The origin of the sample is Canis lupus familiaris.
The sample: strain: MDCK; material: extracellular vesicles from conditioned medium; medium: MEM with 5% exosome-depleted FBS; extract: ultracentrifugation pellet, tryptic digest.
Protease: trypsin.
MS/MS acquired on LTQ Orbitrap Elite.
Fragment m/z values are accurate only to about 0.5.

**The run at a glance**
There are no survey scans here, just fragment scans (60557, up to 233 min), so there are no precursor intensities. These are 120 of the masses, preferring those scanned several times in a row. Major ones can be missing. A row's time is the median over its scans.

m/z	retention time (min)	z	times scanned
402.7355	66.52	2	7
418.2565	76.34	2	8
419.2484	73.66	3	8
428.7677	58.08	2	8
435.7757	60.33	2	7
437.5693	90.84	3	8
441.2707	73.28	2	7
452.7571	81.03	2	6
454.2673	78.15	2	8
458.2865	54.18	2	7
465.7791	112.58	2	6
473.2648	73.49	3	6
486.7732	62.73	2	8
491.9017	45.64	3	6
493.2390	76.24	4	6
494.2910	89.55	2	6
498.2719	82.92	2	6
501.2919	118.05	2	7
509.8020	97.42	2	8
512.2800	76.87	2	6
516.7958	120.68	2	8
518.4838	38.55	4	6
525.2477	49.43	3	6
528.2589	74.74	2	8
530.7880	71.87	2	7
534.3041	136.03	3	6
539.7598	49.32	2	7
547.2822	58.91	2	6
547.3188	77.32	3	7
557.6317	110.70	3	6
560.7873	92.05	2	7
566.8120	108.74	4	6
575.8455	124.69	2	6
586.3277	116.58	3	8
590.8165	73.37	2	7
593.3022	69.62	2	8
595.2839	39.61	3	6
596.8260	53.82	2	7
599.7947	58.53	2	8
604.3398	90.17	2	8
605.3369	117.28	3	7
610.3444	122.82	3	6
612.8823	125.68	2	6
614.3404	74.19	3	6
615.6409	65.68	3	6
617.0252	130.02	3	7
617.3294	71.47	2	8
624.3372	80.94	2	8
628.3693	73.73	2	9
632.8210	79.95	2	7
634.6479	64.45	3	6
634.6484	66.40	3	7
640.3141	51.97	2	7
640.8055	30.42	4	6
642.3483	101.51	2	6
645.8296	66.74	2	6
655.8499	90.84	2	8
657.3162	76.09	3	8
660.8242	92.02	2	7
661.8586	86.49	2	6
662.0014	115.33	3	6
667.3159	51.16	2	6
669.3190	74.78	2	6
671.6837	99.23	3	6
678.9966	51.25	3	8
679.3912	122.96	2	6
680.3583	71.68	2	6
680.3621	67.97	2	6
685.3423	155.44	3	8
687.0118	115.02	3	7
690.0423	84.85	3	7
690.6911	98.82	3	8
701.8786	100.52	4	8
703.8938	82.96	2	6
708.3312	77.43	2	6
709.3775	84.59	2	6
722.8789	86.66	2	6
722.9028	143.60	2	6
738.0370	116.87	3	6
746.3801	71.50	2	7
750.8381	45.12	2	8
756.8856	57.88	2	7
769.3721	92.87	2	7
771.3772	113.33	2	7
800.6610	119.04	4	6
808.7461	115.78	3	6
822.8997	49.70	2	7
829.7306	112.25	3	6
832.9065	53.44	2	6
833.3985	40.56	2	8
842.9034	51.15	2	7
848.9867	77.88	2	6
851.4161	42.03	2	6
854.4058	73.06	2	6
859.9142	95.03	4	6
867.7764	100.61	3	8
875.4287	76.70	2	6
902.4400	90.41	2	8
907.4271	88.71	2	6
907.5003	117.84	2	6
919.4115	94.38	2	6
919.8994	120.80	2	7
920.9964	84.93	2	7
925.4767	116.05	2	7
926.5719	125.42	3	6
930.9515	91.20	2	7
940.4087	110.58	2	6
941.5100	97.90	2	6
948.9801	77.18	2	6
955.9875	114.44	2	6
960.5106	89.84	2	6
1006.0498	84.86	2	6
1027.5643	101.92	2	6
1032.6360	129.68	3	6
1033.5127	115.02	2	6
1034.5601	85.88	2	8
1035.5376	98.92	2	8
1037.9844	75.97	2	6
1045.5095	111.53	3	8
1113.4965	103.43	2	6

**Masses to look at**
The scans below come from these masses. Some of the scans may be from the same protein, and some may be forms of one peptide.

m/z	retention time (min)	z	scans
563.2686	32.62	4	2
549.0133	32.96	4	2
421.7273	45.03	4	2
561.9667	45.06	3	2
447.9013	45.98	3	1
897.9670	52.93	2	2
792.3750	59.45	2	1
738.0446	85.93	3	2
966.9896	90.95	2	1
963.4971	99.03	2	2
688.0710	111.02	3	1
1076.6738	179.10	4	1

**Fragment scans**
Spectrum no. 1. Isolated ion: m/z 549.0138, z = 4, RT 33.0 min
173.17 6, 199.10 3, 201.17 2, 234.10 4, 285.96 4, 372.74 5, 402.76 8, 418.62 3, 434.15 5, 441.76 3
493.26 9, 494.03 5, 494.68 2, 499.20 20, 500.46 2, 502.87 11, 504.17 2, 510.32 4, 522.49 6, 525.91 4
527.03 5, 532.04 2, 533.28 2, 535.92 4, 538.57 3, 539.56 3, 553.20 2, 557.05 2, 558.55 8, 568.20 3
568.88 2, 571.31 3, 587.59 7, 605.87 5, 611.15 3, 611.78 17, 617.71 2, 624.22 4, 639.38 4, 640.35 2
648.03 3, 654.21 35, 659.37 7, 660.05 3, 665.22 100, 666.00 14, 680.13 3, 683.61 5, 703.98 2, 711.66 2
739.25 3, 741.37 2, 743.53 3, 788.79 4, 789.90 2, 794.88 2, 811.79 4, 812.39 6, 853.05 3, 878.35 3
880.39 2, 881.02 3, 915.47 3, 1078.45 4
Peaks accounted for: [(234.10, "y(2)"), (434.15, "y(4)"), (571.31, "y(5)"), (558.55, "y(11)^2"), (493.26, "y(14)^3"), (611.78, "y(17)^3"), (665.22, "y(18)^3"), (201.17, "b(2)"), (1078.45, "b(9)"), (743.53, "b(14)^2"), (880.39, "b(16)^2"), (654.21, "b(18)^3"), (173.17, "a(2)")]
Interpretation: SLC(cam)EQVSHHPPAAAHHAESK [high]
Source protein: Oxysterol-binding protein (OSBP, A0A8P0NA56)

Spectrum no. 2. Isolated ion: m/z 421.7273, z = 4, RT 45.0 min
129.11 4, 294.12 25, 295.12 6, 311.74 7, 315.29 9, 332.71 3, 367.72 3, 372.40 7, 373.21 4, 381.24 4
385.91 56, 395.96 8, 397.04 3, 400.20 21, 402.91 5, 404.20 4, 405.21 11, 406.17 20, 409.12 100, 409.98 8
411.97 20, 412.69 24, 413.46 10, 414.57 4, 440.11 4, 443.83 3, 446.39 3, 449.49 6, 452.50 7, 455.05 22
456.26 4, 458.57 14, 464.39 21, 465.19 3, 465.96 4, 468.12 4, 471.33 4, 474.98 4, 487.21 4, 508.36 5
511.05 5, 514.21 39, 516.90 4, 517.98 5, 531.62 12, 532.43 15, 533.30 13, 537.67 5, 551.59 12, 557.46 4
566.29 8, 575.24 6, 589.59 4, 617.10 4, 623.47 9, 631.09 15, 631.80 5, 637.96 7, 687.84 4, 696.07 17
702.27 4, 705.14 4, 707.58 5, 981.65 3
Peaks accounted for: [(294.12, "y(2)"), (474.98, "y(8)^2"), (531.62, "y(9)^2"), (589.59, "y(10)^2"), (637.96, "y(11)^2"), (514.21, "y(13)^3"), (517.98, "b(10)^2"), (631.09, "b(12)^2"), (696.07, "b(13)^2"), (464.39, "b(13)^3"), (129.11, "y(1)-H2O"), (405.21, "y(3)-H2O"), (406.17, "y(3)-NH3"), (409.12, "y(7)-H2O^2")]
Interpretation: SGHKPDNIKGNLEFK [high]
Source protein: ATP binding cassette subfamily B member 1 (ABCB1, A0A8I3N2I4)

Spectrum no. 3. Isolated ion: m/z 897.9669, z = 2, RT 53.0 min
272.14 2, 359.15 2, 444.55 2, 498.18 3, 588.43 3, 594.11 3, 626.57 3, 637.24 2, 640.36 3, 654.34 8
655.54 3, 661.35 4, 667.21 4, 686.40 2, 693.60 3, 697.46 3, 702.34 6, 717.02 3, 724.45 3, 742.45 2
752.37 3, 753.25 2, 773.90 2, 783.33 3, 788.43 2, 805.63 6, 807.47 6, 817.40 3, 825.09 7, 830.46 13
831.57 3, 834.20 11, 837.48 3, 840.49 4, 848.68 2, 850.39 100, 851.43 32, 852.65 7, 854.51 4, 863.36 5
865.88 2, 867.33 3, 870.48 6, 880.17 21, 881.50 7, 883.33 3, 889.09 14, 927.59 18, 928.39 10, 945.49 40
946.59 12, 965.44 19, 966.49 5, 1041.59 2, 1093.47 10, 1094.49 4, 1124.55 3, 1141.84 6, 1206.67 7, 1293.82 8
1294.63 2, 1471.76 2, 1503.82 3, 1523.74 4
Peaks accounted for: [(498.18, "y(3)"), (654.34, "y(5)"), (850.39, "y(7)"), (965.44, "y(8)"), (1093.47, "y(9)"), (1206.67, "y(10)"), (1293.82, "y(11)"), (834.20, "y(15)^2"), (702.34, "b(7)"), (830.46, "b(8)"), (945.49, "b(9)"), (637.24, "y(5)-NH3"), (927.59, "b(9)-H2O"), (1124.55, "b(11)-NH3"), (889.09, "p-H2O^2"), (655.54, "y(5) 13C"), (831.57, "b(8) 13C"), (851.43, "y(7) 13C"), (946.59, "b(9) 13C"), (966.49, "y(8) 13C"), (1094.49, "y(9) 13C"), (1294.63, "y(11) 13C")]
Interpretation: KGSQTSLKDPVGVYC(cam)R [high]
Source protein: Kinesin-like protein (KIF23, A0A8C0SFC3)

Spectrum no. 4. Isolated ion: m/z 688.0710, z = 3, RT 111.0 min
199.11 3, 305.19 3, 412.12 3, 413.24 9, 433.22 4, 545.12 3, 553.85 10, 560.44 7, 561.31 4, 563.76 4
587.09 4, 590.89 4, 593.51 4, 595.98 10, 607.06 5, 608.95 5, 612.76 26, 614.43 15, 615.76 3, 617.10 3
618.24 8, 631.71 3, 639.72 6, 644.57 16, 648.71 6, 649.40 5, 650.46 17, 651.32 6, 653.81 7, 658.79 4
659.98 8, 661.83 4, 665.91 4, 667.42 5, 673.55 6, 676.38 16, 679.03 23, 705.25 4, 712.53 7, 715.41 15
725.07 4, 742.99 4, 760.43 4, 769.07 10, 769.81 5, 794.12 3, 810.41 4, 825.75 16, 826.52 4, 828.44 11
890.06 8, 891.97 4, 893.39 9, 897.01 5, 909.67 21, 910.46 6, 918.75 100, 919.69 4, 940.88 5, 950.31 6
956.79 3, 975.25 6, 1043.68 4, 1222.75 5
Peaks accounted for: [(305.19, "y(3)"), (614.43, "y(6)"), (715.41, "y(7)"), (828.44, "y(8)"), (1043.68, "y(10)"), (590.89, "y(11)^2"), (712.53, "y(13)^2"), (769.07, "y(14)^2"), (825.75, "y(15)^2"), (890.06, "y(16)^2"), (918.75, "y(17)^2"), (612.76, "y(17)^3"), (975.25, "y(18)^2"), (650.46, "y(18)^3"), (413.24, "b(4)"), (553.85, "b(10)^2"), (725.07, "b(13)^2"), (909.67, "y(17)-H2O^2"), (199.11, "a(2)")]
Interpretation: LLGELLKDHSQLTPVLSAK [high]
Source protein: Transaldolase (TALDO1, A0A8P0NYK0)

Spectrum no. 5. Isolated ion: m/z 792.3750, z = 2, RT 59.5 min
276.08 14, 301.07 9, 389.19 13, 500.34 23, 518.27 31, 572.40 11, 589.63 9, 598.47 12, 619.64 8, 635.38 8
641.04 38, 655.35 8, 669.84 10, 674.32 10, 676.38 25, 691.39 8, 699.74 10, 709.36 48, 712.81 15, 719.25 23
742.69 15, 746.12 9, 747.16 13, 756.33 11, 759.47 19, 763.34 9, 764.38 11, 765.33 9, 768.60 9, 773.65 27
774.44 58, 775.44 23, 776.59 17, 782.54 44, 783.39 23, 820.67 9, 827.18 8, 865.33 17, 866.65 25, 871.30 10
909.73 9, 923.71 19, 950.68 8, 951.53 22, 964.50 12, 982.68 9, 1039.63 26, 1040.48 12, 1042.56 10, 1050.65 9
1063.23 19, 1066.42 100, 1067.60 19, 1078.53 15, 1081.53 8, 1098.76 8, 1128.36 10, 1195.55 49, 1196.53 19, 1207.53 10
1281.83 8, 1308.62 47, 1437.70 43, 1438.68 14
Peaks accounted for: [(276.08, "y(2)"), (389.19, "y(3)"), (518.27, "y(4)"), (764.38, "y(6)"), (865.33, "y(7)"), (964.50, "y(8)"), (1078.53, "y(9)"), (1207.53, "y(10)"), (719.25, "b(6)"), (951.53, "b(8)"), (1066.42, "b(9)"), (1195.55, "b(10)"), (598.47, "b(10)^2"), (1308.62, "b(11)"), (1437.70, "b(12)"), (500.34, "y(4)-H2O"), (1067.60, "b(9) 13C"), (1196.53, "b(10) 13C"), (1438.68, "b(12) 13C")]
Interpretation: YGRENVTMDEIEK [high]
Source protein: ATP binding cassette subfamily B member 1 (ABCB1, A0A8I3N2I4)

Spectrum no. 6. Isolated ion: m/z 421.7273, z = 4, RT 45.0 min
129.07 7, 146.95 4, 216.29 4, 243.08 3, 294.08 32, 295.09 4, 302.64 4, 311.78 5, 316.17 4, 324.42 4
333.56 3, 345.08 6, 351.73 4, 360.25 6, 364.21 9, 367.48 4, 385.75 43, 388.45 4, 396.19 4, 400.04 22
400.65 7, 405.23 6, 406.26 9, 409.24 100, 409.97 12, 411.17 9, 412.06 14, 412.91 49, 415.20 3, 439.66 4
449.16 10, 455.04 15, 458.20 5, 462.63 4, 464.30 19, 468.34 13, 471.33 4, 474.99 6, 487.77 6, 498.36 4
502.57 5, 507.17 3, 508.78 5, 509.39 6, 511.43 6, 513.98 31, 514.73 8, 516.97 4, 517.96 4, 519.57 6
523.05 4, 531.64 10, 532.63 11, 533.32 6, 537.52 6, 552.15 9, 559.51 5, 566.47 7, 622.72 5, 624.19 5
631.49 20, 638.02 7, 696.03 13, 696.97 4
The same precursor as scan 2 and at about the same time. Recurring here: scan 2's b(12)^2, b(13)^2, b(13)^3, y(2), y(9)^2 and y(13)^3.
Peaks accounted for: [(294.08, "y(2)"), (531.64, "y(9)^2"), (468.34, "y(12)^3"), (513.98, "y(13)^3"), (631.49, "b(12)^2"), (696.03, "b(13)^2"), (464.30, "b(13)^3"), (406.26, "y(3)-NH3"), (409.24, "y(7)-H2O^2")]
Interpretation: SGHKPDNIKGNLEFK [high]
Source protein: ATP binding cassette subfamily B member 1 (ABCB1, A0A8I3N2I4)

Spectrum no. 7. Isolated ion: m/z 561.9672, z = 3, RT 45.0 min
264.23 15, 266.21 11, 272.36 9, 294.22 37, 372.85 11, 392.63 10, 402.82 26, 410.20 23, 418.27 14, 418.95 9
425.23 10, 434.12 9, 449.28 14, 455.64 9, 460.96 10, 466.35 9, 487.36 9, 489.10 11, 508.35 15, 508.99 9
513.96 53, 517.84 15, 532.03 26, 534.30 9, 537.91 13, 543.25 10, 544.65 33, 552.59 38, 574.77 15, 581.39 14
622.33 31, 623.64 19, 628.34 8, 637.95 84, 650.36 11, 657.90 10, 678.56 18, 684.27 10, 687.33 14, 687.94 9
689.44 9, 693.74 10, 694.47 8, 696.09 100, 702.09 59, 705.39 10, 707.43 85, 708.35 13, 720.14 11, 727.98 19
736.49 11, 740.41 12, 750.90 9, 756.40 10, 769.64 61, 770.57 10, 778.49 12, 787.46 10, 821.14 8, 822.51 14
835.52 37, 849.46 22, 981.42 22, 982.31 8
Same neutral mass as scan 2, in a different charge state and at about the same time. Shared peaks include scan 2's b(10)^2, b(13)^2, y(2), y(9)^2 and y(11)^2.
Peaks accounted for: [(294.22, "y(2)"), (650.36, "y(5)"), (707.43, "y(6)"), (835.52, "y(7)"), (418.27, "y(7)^2"), (532.03, "y(9)^2"), (637.95, "y(11)^2"), (702.09, "y(12)^2"), (410.20, "b(4)"), (622.33, "b(6)"), (849.46, "b(8)"), (425.23, "b(8)^2"), (517.84, "b(10)^2"), (574.77, "b(11)^2"), (696.09, "b(13)^2"), (769.64, "b(14)^2"), (689.44, "y(6)-H2O"), (708.35, "y(6) 13C")]
Interpretation: SGHKPDNIKGNLEFK [high]
Source protein: ATP binding cassette subfamily B member 1 (ABCB1, A0A8I3N2I4)

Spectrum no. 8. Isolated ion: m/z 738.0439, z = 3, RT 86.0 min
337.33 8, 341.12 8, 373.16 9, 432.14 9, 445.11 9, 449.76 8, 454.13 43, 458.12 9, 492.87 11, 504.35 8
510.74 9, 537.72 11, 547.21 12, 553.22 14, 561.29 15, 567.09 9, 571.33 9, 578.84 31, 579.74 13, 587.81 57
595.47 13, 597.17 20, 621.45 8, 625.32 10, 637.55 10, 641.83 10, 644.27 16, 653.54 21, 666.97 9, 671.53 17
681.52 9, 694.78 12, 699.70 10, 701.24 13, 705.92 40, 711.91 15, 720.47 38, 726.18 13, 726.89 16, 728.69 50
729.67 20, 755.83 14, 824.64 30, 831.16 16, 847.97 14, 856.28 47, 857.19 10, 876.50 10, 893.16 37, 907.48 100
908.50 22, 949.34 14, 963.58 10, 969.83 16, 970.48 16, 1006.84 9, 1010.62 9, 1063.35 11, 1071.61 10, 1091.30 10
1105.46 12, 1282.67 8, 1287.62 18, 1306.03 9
Peaks accounted for: [(553.22, "y(4)"), (681.52, "y(5)"), (907.48, "y(7)"), (454.13, "y(7)^2"), (561.29, "y(9)^2"), (755.83, "y(12)^2"), (504.35, "y(12)^3"), (824.64, "y(13)^2"), (893.16, "y(14)^2"), (1006.84, "y(16)^2"), (671.53, "y(16)^3"), (597.17, "b(10)^2"), (653.54, "b(11)^2"), (373.16, "y(3)-NH3"), (547.21, "b(5)-H2O"), (587.81, "b(10)-H2O^2"), (1010.62, "b(17)-H2O^2"), (908.50, "y(7) 13C")]
Interpretation: EANIHHFIETLPEKYNTR [high]
Source protein: ATP binding cassette subfamily B member 1 (ABCB1, A0A8I3N2I4)

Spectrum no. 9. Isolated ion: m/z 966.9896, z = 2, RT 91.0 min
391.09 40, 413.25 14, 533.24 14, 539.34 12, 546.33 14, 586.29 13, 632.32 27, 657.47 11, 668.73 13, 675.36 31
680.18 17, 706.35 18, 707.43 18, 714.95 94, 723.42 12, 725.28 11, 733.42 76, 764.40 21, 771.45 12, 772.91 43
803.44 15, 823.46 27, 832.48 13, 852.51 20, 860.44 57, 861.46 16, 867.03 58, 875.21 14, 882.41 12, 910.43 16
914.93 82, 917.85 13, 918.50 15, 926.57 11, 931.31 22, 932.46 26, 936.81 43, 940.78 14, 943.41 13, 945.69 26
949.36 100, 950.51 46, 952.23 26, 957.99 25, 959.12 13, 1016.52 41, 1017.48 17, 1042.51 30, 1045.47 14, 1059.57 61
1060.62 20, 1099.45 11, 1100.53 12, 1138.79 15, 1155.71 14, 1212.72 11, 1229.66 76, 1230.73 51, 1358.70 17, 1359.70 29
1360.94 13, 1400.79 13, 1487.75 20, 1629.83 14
Peaks accounted for: [(546.33, "y(4)"), (675.36, "y(5)"), (803.44, "y(6)"), (860.44, "y(7)"), (1059.57, "y(9)"), (1229.66, "y(11)"), (1358.70, "y(12)"), (772.91, "y(13)^2"), (823.46, "y(14)^2"), (867.03, "y(15)^2"), (910.43, "y(16)^2"), (1629.83, "b(15)"), (1042.51, "y(9)-NH3"), (1359.70, "a(13)"), (957.99, "p-H2O^2"), (861.46, "y(7) 13C"), (1060.62, "y(9) 13C"), (1230.73, "y(11) 13C")]
Interpretation: LSSTWEGIQAGKELEER [high]
Source protein: Transaldolase (TALDO1, A0A8P0NYK0)

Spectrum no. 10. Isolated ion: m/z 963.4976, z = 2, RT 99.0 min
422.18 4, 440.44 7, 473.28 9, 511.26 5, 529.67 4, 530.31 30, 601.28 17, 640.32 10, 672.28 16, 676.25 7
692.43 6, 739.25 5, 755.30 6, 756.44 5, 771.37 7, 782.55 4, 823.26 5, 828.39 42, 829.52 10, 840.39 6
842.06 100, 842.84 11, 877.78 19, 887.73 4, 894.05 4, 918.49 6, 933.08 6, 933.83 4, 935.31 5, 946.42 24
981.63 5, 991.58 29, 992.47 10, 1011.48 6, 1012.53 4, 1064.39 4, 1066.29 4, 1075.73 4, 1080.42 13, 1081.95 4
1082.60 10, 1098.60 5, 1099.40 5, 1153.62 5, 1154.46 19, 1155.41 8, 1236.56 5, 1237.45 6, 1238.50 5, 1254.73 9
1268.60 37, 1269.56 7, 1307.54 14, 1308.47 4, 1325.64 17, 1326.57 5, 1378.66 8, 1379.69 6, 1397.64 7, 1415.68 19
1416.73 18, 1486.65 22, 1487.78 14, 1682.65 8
Peaks accounted for: [(473.28, "y(5)"), (530.31, "y(6)"), (601.28, "y(7)"), (672.28, "y(8)"), (771.37, "y(9)"), (828.39, "y(10)"), (991.58, "y(11)"), (1154.46, "y(12)"), (1268.60, "y(13)"), (1415.68, "y(14)"), (1486.65, "y(15)"), (842.06, "y(17)^2"), (877.78, "y(18)^2"), (511.26, "b(6)"), (935.31, "b(9)"), (1098.60, "b(10)"), (1254.73, "b(12)"), (1325.64, "b(13)"), (1397.64, "y(14)-H2O"), (422.18, "b(5)-H2O"), (640.32, "b(7)-H2O"), (755.30, "b(8)-NH3"), (918.49, "b(9)-NH3"), (1080.42, "b(10)-H2O"), (1236.56, "b(12)-H2O"), (1307.54, "b(13)-H2O"), (1378.66, "b(14)-H2O"), (829.52, "y(10) 13C"), (992.47, "y(11) 13C"), (1155.41, "y(12) 13C"), (1269.56, "y(13) 13C"), (1308.47, "b(13)-H2O 13C"), (1326.57, "b(13) 13C"), (1416.73, "y(14) 13C"), (1487.78, "y(15) 13C")]
Interpretation: ATAPVAFNYYGVAAGPAASK [high]
Source protein: BRO1 domain-containing protein BROX (BROX, A0A8C0P412)

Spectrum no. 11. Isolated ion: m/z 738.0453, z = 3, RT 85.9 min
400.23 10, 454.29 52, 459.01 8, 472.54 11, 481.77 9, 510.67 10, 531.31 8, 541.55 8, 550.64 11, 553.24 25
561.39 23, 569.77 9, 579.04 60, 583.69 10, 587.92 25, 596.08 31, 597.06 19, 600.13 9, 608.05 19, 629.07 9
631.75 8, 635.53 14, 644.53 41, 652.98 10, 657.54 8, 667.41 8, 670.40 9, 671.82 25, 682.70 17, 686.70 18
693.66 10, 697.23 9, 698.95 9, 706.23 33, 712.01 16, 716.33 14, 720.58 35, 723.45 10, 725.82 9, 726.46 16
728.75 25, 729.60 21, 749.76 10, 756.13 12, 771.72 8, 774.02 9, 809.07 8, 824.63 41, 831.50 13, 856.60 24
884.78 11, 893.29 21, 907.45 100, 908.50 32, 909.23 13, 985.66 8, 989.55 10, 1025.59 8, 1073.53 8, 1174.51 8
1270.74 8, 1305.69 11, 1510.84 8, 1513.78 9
Same precursor as scan 8 and at about the same time. Shared peaks include that scan's y(4), y(7), y(7)^2, y(9)^2, y(12)^2, y(13)^2 and y(14)^2.
Peaks accounted for: [(553.24, "y(4)"), (907.45, "y(7)"), (454.29, "y(7)^2"), (561.39, "y(9)^2"), (682.70, "y(11)^2"), (1510.84, "y(12)"), (756.13, "y(12)^2"), (824.63, "y(13)^2"), (893.29, "y(14)^2"), (481.77, "b(8)^2"), (1305.69, "b(11)"), (1073.53, "b(9)-H2O"), (587.92, "b(10)-H2O^2"), (644.53, "b(11)-H2O^2"), (1513.78, "b(13)-H2O"), (400.23, "a(4)"), (908.50, "y(7) 13C")]
Interpretation: EANIHHFIETLPEKYNTR [high]
Source protein: ATP binding cassette subfamily B member 1 (ABCB1, A0A8I3N2I4)

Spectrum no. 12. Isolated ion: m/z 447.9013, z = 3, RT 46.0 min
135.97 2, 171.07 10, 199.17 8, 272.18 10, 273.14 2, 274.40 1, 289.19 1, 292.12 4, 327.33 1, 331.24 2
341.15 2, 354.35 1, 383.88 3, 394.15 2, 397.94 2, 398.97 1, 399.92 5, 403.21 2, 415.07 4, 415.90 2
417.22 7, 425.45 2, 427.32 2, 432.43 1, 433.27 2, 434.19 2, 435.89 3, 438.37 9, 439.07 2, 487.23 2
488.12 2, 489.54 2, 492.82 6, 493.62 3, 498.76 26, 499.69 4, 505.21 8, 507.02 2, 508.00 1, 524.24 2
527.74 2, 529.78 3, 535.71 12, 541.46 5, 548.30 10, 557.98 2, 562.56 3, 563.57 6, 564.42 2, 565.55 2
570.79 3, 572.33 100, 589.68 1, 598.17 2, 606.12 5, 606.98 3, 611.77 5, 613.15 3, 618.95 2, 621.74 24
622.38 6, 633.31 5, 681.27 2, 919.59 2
Peaks accounted for: [(417.22, "y(4)"), (548.30, "y(5)"), (331.24, "y(6)^2"), (572.33, "y(10)^2"), (621.74, "y(11)^2"), (199.17, "b(2)"), (681.27, "b(6)"), (272.18, "y(3)-NH3"), (171.07, "a(2)")]
Interpretation: VVSHEEIMQAAK [high]
Source protein: ATP binding cassette subfamily B member 1 (ABCB1, A0A8I3N2I4)

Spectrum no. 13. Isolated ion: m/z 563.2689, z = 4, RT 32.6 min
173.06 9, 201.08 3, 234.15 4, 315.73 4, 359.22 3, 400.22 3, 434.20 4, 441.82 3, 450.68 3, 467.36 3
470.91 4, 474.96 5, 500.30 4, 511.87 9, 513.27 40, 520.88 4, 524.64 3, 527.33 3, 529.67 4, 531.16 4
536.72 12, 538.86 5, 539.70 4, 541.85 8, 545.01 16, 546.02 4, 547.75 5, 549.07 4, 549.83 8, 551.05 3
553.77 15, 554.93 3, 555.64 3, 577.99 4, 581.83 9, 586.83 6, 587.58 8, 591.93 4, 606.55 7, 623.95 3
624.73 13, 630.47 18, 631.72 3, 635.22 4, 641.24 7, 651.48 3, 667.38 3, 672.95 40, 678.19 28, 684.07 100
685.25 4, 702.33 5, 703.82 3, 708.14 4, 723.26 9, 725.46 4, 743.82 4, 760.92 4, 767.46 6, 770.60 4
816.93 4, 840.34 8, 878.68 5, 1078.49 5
Peaks accounted for: [(234.15, "y(2)"), (434.20, "y(4)"), (586.83, "y(11)^2"), (767.46, "y(14)^2"), (511.87, "y(14)^3"), (816.93, "y(15)^2"), (545.01, "y(15)^3"), (684.07, "y(18)^3"), (201.08, "b(2)"), (1078.49, "b(9)"), (840.34, "b(15)^2"), (581.83, "y(16)-H2O^3"), (678.19, "y(18)-H2O^3"), (173.06, "a(2)")]
Interpretation: SLC(cam)EQVSHHPPAAAH(cam)HAESK [low] / SLC(cam)EQVSHHPPAAAHH(cam)AESK [very low]
Localization is not certain.
Source protein: Oxysterol-binding protein (OSBP, A0A8P0NA56), if the peptide is right

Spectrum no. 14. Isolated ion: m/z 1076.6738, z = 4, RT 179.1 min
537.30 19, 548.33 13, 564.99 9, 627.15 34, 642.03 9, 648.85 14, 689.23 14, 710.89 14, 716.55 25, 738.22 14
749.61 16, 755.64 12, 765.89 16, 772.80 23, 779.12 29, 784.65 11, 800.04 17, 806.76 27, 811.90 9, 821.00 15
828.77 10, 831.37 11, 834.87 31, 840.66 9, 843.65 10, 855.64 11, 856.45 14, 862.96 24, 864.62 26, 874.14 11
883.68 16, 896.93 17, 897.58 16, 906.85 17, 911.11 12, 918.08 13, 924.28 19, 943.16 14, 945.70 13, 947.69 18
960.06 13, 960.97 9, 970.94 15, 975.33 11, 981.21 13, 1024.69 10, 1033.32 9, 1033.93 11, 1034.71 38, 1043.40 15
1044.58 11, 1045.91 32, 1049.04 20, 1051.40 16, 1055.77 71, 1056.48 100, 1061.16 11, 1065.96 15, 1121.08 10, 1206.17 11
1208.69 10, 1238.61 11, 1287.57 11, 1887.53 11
Peaks accounted for: -
Interpretation: not identified

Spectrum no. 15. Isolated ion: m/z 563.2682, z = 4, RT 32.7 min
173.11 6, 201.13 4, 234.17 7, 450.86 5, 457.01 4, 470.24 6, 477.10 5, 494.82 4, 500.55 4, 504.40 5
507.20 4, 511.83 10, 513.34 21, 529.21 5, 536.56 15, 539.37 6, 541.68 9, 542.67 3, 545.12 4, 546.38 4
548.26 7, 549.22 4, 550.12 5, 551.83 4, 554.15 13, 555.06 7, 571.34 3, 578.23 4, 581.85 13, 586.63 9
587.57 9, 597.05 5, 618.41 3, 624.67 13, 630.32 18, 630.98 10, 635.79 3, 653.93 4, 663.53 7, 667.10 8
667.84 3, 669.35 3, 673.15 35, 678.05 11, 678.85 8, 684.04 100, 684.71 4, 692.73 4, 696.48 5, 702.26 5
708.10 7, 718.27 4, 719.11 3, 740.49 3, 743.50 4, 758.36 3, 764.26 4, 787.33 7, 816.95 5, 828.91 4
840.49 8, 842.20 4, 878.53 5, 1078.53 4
Peaks accounted for: -
Interpretation: not identified

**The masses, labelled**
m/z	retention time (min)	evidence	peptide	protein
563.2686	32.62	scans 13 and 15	SLC(cam)EQVSHHPPAAAH(cam)HAESK (only a guess)	OSBP, if the peptide is right
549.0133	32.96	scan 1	SLC(cam)EQVSHHPPAAAHHAESK	OSBP
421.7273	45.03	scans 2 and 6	SGHKPDNIKGNLEFK	ABCB1
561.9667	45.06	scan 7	SGHKPDNIKGNLEFK	ABCB1
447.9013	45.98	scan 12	VVSHEEIMQAAK	ABCB1
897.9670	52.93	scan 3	KGSQTSLKDPVGVYC(cam)R	KIF23
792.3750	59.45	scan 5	YGRENVTMDEIEK	ABCB1
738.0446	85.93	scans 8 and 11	EANIHHFIETLPEKYNTR	ABCB1
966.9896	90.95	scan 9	LSSTWEGIQAGKELEER	TALDO1
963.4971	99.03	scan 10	ATAPVAFNYYGVAAGPAASK	BROX
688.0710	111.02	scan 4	LLGELLKDHSQLTPVLSAK	TALDO1
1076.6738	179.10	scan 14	not assigned	-

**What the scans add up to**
- Scans 2, 5, 6, 7, 8, 11 and 12: 4 peptides of ATP binding cassette subfamily B member 1 (ABCB1, A0A8I3N2I4). These scans cover residues 383-397, 492-504 and 1141-1170 of its 1321 residues.
- Scans 4 and 9: 2 peptides of Transaldolase (TALDO1, A0A8P0NYK0). These scans cover residues 143-159 and 259-277 of its 357 residues.